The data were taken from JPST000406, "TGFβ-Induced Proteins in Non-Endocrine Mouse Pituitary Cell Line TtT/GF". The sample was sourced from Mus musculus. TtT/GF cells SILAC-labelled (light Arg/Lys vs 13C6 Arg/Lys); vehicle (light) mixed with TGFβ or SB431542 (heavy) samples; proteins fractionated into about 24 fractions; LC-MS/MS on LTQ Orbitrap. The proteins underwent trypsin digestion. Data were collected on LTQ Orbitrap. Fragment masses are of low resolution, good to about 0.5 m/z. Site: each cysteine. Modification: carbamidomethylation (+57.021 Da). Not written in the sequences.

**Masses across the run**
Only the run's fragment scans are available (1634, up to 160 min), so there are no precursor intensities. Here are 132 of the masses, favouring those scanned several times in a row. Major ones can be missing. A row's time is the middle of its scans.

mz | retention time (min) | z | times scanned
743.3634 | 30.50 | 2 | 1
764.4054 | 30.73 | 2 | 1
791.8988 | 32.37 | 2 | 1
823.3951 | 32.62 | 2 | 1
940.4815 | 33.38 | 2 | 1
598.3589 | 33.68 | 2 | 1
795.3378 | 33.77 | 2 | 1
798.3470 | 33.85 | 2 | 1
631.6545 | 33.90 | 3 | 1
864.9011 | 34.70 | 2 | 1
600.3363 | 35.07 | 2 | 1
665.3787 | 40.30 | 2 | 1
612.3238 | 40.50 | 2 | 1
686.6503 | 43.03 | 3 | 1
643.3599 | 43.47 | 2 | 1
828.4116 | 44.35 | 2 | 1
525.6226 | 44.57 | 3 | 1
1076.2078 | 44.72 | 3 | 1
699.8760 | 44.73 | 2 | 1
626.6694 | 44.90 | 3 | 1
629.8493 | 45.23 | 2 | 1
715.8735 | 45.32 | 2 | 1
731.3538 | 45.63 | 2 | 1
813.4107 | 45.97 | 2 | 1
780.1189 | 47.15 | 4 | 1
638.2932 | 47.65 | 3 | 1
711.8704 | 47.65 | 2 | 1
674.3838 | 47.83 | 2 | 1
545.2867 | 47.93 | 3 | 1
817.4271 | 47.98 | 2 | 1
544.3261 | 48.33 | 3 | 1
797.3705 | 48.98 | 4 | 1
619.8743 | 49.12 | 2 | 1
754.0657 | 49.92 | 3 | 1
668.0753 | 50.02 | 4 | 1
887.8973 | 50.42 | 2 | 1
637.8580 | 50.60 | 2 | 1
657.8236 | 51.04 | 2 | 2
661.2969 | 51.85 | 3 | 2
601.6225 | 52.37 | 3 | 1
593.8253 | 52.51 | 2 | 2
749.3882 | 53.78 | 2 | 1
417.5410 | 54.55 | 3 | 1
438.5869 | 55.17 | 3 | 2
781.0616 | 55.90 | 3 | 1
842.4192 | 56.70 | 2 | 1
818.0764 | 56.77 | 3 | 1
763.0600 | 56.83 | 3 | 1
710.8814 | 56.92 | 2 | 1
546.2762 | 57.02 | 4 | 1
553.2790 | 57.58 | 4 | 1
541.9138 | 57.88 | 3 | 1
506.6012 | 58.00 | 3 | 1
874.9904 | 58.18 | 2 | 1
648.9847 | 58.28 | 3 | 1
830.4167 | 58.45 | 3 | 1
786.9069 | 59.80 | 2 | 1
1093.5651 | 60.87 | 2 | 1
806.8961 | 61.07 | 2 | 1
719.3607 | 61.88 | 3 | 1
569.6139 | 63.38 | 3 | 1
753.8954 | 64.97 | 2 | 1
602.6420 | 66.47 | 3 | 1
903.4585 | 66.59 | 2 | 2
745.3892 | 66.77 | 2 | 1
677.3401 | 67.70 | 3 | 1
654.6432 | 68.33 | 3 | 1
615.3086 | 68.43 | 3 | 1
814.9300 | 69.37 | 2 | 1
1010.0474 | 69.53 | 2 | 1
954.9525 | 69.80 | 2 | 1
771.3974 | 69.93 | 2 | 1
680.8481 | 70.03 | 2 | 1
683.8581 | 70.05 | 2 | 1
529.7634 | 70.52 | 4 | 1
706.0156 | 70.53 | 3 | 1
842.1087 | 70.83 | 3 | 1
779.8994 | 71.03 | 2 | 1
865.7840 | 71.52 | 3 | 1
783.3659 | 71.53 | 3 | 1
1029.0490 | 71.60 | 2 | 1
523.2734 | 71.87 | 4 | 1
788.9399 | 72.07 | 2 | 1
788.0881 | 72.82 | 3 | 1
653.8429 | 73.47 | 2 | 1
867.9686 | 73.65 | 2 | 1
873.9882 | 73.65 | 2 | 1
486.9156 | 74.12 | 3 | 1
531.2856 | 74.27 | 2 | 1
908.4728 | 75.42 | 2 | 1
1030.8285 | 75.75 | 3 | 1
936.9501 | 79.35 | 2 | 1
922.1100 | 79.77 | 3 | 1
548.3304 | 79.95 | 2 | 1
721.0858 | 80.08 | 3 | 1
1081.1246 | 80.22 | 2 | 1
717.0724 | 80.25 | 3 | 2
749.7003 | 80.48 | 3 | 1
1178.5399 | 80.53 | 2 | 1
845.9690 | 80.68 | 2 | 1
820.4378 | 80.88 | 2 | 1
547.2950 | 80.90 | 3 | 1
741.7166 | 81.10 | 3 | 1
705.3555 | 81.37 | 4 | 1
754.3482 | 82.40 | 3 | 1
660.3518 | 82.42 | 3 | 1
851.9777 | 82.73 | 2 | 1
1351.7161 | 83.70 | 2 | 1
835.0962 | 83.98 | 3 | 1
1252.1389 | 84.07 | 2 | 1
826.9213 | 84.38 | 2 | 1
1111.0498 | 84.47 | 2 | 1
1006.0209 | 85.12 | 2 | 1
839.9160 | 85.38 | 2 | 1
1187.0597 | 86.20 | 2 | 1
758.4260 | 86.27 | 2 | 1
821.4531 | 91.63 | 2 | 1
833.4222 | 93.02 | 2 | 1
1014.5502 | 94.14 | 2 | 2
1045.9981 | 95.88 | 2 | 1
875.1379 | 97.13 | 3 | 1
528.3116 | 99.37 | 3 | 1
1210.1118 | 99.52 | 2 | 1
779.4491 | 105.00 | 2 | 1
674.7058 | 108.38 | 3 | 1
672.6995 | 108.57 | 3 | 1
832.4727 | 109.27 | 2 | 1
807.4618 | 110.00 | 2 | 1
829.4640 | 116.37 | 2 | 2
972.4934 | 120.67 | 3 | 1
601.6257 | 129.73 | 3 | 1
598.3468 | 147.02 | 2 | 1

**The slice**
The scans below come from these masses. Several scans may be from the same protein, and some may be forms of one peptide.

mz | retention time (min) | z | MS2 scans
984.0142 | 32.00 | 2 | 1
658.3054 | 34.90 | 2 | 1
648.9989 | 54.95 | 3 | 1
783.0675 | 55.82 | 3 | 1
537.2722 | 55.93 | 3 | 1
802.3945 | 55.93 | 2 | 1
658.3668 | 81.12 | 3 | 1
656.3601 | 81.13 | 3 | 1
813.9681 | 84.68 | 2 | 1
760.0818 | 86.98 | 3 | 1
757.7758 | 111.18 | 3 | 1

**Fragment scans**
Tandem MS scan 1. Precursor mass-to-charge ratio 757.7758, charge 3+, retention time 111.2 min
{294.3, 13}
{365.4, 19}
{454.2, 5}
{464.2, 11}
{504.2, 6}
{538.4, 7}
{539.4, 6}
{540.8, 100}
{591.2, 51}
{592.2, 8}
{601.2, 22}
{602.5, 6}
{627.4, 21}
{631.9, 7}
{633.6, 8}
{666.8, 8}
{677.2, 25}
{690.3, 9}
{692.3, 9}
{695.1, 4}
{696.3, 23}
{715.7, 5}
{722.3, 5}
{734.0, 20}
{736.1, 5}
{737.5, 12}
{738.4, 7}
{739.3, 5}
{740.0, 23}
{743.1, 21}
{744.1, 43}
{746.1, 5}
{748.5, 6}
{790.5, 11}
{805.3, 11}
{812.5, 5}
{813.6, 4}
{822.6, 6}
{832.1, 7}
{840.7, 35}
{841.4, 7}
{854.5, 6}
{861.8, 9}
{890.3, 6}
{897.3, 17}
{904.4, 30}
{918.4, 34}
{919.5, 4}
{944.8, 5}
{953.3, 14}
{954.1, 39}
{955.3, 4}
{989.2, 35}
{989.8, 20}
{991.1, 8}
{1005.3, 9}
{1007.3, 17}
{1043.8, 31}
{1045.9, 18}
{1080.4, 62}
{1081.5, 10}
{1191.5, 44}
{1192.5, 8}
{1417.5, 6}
First choice: LAPPLVTLLSGEPEVQYVALR(+6.02)
ID confidence: high, 99%
Source protein: AP-2 complex subunit beta (Ap2b1, Q9DBG3)
Ions assigned: {"294.3": "y2", "464.2": "y4", "627.4": "y5", "854.5": "y7", "1080.4": "y9", "540.8": "y9++", "633.6": "y11++", "677.2": "y12++", "734.0": "y13++", "790.5": "y14++", "840.7": "y15++", "1043.8": "y19++", "591.2": "b6", "692.3": "b7", "805.3": "b8", "918.4": "b9", "1005.3": "b10", "1191.5": "b12", "1417.5": "b14", "904.4": "b17++", "954.1": "b18++", "989.2": "b19++", "1045.9": "b20++", "737.5": "y6-H2O", "944.8": "b18-H2O++", "592.2": "b6 M+1", "919.5": "b9 M+1", "1081.5": "y9 M+1", "1192.5": "b12 M+1"}

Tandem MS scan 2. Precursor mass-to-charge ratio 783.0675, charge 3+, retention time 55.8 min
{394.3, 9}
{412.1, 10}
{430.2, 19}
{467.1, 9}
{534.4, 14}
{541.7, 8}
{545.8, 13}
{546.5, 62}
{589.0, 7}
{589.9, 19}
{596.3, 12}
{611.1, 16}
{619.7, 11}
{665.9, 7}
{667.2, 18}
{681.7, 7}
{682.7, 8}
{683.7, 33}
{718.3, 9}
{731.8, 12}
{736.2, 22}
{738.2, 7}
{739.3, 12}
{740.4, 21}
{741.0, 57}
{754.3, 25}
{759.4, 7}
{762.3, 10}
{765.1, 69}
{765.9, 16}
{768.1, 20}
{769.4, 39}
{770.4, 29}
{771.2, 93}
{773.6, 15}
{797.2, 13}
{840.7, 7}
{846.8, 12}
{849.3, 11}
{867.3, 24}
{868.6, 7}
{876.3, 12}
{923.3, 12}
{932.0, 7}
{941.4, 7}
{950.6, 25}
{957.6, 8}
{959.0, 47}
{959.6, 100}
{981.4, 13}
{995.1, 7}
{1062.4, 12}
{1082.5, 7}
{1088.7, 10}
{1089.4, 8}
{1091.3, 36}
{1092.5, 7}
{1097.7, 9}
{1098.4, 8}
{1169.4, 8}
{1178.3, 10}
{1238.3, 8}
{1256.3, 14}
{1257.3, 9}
First choice: LGSTAPQVLNTSSPAQQAENEAK(+6.02)
ID confidence: high, 99%
Source protein: NSFL1 cofactor p47 (Nsfl1c, Q9CZ44)
Ions assigned: {"467.1": "y4", "596.3": "y5", "667.2": "y6", "923.3": "y8", "1091.3": "y10", "546.5": "y10++", "1178.3": "y11", "589.9": "y11++", "683.7": "y13++", "741.0": "y14++", "797.2": "y15++", "846.8": "y16++", "959.6": "y18++", "995.1": "y19++", "430.2": "b5", "754.3": "b8", "867.3": "b9", "981.4": "b10", "1082.5": "b11", "541.7": "b11++", "1169.4": "b12", "1256.3": "b13", "840.7": "b17++", "876.3": "b18++", "1062.4": "b21++", "412.1": "b5-H2O", "736.2": "b8-H2O", "849.3": "b9-H2O", "619.7": "b13-H2O++", "932.0": "b19-H2O++", "1092.5": "y10 M+1", "1257.3": "b13 M+1"}

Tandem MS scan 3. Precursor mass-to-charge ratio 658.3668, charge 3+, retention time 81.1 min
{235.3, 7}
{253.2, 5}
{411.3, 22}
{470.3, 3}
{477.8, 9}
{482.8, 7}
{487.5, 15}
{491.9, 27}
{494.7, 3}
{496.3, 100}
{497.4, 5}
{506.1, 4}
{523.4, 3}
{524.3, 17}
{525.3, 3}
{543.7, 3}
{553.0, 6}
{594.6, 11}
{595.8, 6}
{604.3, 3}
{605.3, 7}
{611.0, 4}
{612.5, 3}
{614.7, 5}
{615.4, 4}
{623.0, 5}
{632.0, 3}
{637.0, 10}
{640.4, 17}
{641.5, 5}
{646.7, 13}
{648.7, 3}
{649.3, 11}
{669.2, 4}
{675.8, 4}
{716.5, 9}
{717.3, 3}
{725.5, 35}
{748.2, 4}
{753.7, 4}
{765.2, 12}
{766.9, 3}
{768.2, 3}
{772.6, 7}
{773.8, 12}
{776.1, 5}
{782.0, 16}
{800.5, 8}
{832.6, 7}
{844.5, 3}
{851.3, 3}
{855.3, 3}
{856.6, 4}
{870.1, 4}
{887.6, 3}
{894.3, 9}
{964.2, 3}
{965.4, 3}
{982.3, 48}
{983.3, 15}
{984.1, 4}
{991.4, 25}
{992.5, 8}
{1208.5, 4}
First choice: FLLHQETLPEQLLTER(+6.02)
ID confidence: high, 99%
Source protein: Nuclear pore complex protein Nup133 (Nup133, Q8R0G9)
Ions assigned: {"411.3": "y3", "524.3": "y4", "637.0": "y5", "765.2": "y6", "894.3": "y7", "991.4": "y8", "496.3": "y8++", "800.5": "y13++", "768.2": "b6", "982.3": "b8", "491.9": "b8++", "1208.5": "b10", "725.5": "b12++", "782.0": "b13++", "506.1": "y4-H2O", "851.3": "b7-H2O", "716.5": "b12-H2O++", "487.5": "y8-H2O++ or y8-NH3++", "594.6": "y10-H2O++ or y10-NH3++", "525.3": "y4 M+1", "983.3": "b8 M+1", "992.5": "y8 M+1"}

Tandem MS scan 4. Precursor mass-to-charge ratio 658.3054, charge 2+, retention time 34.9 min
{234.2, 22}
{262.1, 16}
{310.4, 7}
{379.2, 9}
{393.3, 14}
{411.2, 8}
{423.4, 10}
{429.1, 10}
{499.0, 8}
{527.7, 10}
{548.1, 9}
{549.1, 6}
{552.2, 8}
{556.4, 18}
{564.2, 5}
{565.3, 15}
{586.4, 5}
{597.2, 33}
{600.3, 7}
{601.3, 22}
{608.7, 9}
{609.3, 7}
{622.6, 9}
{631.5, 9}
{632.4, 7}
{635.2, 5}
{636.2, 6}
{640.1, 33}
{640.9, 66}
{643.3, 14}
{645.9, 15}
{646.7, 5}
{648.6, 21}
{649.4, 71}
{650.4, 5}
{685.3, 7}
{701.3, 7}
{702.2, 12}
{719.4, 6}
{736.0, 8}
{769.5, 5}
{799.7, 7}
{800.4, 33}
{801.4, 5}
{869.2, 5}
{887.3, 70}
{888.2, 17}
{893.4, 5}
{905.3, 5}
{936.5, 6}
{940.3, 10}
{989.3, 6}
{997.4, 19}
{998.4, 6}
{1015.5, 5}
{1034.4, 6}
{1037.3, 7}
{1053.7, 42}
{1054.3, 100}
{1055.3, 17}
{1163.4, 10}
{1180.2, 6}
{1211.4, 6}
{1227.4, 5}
First choice: NFGGGNTAWEEK(+6.02)
ID confidence: high, 99%
Source protein: Protein disulfide isomerase Creld2 (Creld2, Q9CYA0)
Ions assigned: {"411.2": "y3", "597.2": "y4", "940.3": "y8", "997.4": "y9", "1054.3": "y10", "527.7": "y10++", "601.3": "y11++", "262.1": "b2", "905.3": "b9", "1034.4": "b10", "1163.4": "b11", "1037.3": "y10-NH3", "701.3": "b8-H2O", "702.2": "b8-NH3", "887.3": "b9-H2O", "649.4": "precursor-H2O++", "888.2": "b9-H2O M+1", "998.4": "y9 M+1", "1055.3": "y10 M+1"}

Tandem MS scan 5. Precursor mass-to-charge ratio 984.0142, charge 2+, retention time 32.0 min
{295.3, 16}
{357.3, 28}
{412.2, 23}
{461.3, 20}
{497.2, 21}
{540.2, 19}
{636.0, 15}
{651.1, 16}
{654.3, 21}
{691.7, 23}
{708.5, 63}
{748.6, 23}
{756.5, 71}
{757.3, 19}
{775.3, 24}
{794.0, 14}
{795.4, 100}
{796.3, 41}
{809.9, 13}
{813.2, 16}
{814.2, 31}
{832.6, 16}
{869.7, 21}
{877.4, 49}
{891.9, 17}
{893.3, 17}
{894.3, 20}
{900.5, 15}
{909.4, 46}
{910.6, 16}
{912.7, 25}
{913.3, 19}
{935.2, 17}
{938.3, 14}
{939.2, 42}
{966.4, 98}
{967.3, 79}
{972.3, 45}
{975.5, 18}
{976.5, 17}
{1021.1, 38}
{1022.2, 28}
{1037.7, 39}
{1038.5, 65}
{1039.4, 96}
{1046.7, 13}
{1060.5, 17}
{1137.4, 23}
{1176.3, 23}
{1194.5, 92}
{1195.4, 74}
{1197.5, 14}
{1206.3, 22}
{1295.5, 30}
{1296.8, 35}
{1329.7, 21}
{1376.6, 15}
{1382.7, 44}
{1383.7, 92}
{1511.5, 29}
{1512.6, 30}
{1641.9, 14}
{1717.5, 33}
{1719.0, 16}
First choice: VNLEESTGVENSPAGAR(+6.02)PK(+6.02)
ID confidence: high, 99%
Source protein: Sec1 family domain-containing protein 1 (Scfd1, Q8BRF7)
Ions assigned: {"412.2": "y3", "540.2": "y5", "708.5": "y7", "795.4": "y8", "909.4": "y9", "1038.5": "y10", "1137.4": "y11", "1194.5": "y12", "1295.5": "y13", "1382.7": "y14", "691.7": "y14++", "756.5": "y15++", "877.4": "y17++", "654.3": "b6-H2O", "813.2": "b8-NH3", "796.3": "y8 M+1", "910.6": "y9 M+1", "1195.4": "y12 M+1"}

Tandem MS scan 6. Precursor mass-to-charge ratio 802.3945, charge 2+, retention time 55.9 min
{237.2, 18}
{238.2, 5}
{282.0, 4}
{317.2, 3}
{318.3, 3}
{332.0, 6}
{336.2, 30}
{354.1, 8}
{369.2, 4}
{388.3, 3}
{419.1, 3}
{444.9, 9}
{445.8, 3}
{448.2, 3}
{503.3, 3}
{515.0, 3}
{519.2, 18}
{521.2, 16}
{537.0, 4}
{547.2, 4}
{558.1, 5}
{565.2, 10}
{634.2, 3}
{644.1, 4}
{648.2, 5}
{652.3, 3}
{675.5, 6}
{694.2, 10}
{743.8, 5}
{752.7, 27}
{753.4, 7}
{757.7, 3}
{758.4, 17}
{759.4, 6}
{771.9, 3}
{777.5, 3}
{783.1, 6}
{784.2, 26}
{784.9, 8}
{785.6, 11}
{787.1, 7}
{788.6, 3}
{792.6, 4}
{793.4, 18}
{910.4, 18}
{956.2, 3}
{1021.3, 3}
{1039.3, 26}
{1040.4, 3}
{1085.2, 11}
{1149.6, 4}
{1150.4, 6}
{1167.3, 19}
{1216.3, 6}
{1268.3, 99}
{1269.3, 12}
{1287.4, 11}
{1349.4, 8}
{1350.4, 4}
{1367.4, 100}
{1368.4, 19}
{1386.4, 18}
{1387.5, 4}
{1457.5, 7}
First choice: VHVTQEDFEMAVAK
ID confidence: high, 99%
Source protein: 26S proteasome regulatory subunit 8 (Psmc5, P62196)
Ions assigned: {"317.2": "y3", "519.2": "y5", "648.2": "y6", "910.4": "y8", "1039.3": "y9", "1167.3": "y10", "1268.3": "y11", "1367.4": "y12", "752.7": "y13++", "237.2": "b2", "336.2": "b3", "565.2": "b5", "694.2": "b6", "956.2": "b8", "1085.2": "b9", "1216.3": "b10", "1287.4": "b11", "1386.4": "b12", "1457.5": "b13", "1021.3": "y9-H2O", "1150.4": "y10-NH3", "1349.4": "y12-H2O", "419.1": "b4-H2O", "547.2": "b5-H2O", "793.4": "precursor-H2O++", "1040.4": "y9 M+1", "1387.5": "b12 M+1"}

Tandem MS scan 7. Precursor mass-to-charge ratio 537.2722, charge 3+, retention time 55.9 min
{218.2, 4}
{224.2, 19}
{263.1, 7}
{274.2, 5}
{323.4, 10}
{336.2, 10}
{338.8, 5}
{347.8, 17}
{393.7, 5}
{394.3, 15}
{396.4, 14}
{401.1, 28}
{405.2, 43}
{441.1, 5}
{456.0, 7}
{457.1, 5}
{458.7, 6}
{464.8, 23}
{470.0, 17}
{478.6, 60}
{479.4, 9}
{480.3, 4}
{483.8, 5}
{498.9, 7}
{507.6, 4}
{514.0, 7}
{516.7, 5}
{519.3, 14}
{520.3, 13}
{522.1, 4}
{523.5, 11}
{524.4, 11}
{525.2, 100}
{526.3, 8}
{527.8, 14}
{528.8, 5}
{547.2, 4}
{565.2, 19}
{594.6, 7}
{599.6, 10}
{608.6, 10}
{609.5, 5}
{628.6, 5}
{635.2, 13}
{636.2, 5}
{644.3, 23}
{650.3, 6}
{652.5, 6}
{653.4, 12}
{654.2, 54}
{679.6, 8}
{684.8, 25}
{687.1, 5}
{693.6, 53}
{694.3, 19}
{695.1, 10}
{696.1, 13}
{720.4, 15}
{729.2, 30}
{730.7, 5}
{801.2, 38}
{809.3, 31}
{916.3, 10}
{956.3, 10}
Against scan 6, the neutral mass is about 6.02 Da heavier. Recurring here: scan 6's b3, b5, b6 and b8. Moved by the same mass: that scan's y3 to 323.4, y5 to 525.2, y6 to 654.2, y8 to 916.3.
First choice: VHVTQEDFEMAVAK(+6.02)
ID confidence: high, 99%
Source protein: 26S proteasome regulatory subunit 8 (Psmc5, P62196)
Ions assigned: {"224.2": "y2", "323.4": "y3", "394.3": "y4", "525.2": "y5", "263.1": "y5++", "654.2": "y6", "801.2": "y7", "401.1": "y7++", "916.3": "y8", "458.7": "y8++", "523.5": "y9++", "336.2": "b3", "565.2": "b5", "694.3": "b6", "347.8": "b6++", "809.3": "b7", "405.2": "b7++", "956.3": "b8", "478.6": "b8++", "608.6": "b10++", "644.3": "b11++", "693.6": "b12++", "729.2": "b13++", "547.2": "b5-H2O", "635.2": "b11-H2O++", "684.8": "b12-H2O++", "720.4": "b13-H2O++", "526.3": "y5 M+1"}

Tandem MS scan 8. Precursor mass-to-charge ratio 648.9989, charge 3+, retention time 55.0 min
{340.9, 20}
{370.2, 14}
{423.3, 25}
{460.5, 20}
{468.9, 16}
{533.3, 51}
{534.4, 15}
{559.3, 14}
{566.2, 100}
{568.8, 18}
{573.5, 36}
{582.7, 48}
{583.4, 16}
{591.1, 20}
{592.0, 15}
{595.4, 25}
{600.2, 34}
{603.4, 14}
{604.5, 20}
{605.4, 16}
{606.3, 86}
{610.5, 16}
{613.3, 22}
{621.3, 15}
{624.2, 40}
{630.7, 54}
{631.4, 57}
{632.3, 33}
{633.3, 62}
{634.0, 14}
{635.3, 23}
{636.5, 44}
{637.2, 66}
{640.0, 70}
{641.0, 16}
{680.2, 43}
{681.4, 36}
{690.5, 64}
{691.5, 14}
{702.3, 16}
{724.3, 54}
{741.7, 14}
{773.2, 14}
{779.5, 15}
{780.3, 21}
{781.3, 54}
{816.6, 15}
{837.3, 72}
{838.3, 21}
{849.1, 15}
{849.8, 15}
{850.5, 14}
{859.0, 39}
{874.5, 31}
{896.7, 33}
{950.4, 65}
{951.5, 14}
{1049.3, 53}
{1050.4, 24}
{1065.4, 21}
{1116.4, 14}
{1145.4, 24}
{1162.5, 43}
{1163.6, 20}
First choice: VGIEHIGETEVTNPVGCK(+6.02)
ID confidence: high, 99%
Source protein: E3 SUMO-protein ligase RanBP2 (Ranbp2, Q9ERU9)
Ions assigned: {"370.2": "y3", "566.2": "y5", "680.2": "y6", "340.9": "y6++", "781.3": "y7", "468.9": "b9++", "1065.4": "b10", "533.3": "b10++", "582.7": "b11++", "633.3": "b12++", "690.5": "b13++", "896.7": "b17++", "779.5": "b15-H2O++", "621.3": "a6"}

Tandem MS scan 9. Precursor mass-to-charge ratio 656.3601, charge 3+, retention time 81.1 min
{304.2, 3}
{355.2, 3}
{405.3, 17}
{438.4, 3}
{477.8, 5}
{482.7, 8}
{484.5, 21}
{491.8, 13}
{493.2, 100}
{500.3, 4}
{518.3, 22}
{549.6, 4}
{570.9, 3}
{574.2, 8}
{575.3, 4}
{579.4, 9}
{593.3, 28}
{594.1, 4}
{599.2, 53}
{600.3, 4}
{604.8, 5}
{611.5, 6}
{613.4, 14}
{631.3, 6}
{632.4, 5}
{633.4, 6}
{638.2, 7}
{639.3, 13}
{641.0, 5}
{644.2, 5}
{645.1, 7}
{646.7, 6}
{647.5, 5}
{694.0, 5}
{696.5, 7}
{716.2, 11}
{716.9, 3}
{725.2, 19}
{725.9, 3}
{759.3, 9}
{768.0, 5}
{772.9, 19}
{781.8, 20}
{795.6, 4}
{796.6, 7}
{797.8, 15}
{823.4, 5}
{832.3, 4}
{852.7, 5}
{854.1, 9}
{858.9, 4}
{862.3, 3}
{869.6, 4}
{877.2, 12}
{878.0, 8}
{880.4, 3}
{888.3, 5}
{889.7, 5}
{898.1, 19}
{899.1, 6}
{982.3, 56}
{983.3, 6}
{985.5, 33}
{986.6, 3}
Compared with scan 3, the neutral mass is about 6.02 Da lighter. Shared peaks include that scan's b8, b8++, b12++ and b13++. Moved by the same mass: scan 3's y3 to 405.3, y4 to 518.3, y5 to 631.3, y6 to 759.3, y8 to 985.5.
First choice: FLLHQETLPEQLLTER
ID confidence: high, 99%
Source protein: Nuclear pore complex protein Nup133 (Nup133, Q8R0G9)
Ions assigned: {"304.2": "y2", "405.3": "y3", "518.3": "y4", "631.3": "y5", "759.3": "y6", "985.5": "y8", "493.2": "y8++", "797.8": "y13++", "854.1": "y14++", "639.3": "b5", "982.3": "b8", "491.8": "b8++", "604.8": "b10++", "725.2": "b12++", "781.8": "b13++", "500.3": "y4-H2O", "613.4": "y5-H2O", "484.5": "y8-H2O++", "772.9": "b13-H2O++", "983.3": "b8 M+1", "986.6": "y8 M+1"}

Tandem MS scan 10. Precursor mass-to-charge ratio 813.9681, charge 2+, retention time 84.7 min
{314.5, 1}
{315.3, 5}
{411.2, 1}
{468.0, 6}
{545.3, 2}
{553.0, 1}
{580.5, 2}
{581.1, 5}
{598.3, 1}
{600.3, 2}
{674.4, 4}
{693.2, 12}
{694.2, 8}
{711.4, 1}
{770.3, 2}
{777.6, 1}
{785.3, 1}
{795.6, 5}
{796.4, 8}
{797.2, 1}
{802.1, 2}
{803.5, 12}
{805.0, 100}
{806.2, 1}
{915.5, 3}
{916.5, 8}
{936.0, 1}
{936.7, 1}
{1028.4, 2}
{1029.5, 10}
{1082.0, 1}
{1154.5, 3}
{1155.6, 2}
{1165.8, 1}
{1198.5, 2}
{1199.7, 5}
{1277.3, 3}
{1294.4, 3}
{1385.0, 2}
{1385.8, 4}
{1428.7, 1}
First choice: QLWGLLIEETEK(+6.02)R(+6.02)
ID confidence: high, 99%
Source protein: Spectrin beta chain, non-erythrocytic 1 (Sptbn1, Q62261)
Ions assigned: {"315.3": "y2", "545.3": "y4", "674.4": "y5", "803.5": "y6", "916.5": "y7", "1029.5": "y8", "1199.7": "y10", "600.3": "y10++", "1385.8": "y11", "693.2": "y11++", "711.4": "b6", "411.2": "b3-NH3", "581.1": "b5-NH3", "805.0": "precursor-H2O++"}

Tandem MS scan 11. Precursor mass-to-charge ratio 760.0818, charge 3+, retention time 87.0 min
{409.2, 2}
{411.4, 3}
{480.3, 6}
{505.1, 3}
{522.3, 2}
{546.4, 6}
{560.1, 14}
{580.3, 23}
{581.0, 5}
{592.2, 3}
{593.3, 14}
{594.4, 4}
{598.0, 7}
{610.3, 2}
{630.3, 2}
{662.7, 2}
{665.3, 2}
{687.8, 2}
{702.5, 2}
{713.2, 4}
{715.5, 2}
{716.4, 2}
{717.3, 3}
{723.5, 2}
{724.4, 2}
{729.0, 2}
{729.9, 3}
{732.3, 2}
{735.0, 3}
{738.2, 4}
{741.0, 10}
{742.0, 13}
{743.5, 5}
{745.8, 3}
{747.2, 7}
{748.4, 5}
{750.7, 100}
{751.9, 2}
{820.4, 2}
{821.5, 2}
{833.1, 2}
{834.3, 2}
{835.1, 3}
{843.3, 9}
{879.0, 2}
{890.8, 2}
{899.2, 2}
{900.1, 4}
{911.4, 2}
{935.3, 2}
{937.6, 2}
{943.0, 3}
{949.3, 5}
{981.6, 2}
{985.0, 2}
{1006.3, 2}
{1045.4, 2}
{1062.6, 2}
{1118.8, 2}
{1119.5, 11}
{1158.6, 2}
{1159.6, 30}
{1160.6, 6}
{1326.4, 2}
First choice: SK(+6.02)GDQPLCNIPIENILAVER(+6.02)
ID confidence: high, 99%
Source protein: Ras GTPase-activating protein 3 (Rasa3, Q60790)
Ions assigned: {"409.2": "y3", "480.3": "y4", "593.3": "y5", "820.4": "y7", "1062.6": "y9", "1159.6": "y10", "580.3": "y10++", "879.0": "y15++", "943.0": "y16++", "522.3": "b5", "732.3": "b7", "1119.5": "b10", "560.1": "b10++", "729.9": "b13++", "843.3": "b15++", "900.1": "b16++", "985.0": "b18++", "594.4": "y5 M+1", "1160.6": "y10 M+1"}

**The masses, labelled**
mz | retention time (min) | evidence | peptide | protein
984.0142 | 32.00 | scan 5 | VNLEESTGVENSPAGAR(+6.02)PK(+6.02) | Scfd1
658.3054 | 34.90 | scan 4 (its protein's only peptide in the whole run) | NFGGGNTAWEEK(+6.02) | Creld2 (rests on one peptide)
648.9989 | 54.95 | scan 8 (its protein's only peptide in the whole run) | VGIEHIGETEVTNPVGCK(+6.02) | Ranbp2 (rests on one peptide)
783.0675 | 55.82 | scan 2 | LGSTAPQVLNTSSPAQQAENEAK(+6.02) | Nsfl1c
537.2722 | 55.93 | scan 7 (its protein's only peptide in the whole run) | VHVTQEDFEMAVAK(+6.02) | Psmc5 (rests on one peptide)
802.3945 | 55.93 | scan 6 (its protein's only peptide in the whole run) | VHVTQEDFEMAVAK | Psmc5 (rests on one peptide)
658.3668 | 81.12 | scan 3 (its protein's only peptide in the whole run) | FLLHQETLPEQLLTER(+6.02) | Nup133 (rests on one peptide)
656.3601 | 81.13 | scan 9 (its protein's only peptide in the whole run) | FLLHQETLPEQLLTER | Nup133 (rests on one peptide)
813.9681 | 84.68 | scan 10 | QLWGLLIEETEK(+6.02)R(+6.02) | Sptbn1
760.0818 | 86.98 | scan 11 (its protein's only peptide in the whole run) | SK(+6.02)GDQPLCNIPIENILAVER(+6.02) | Rasa3 (rests on one peptide)
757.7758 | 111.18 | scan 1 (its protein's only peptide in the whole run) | LAPPLVTLLSGEPEVQYVALR(+6.02) | Ap2b1 (rests on one peptide)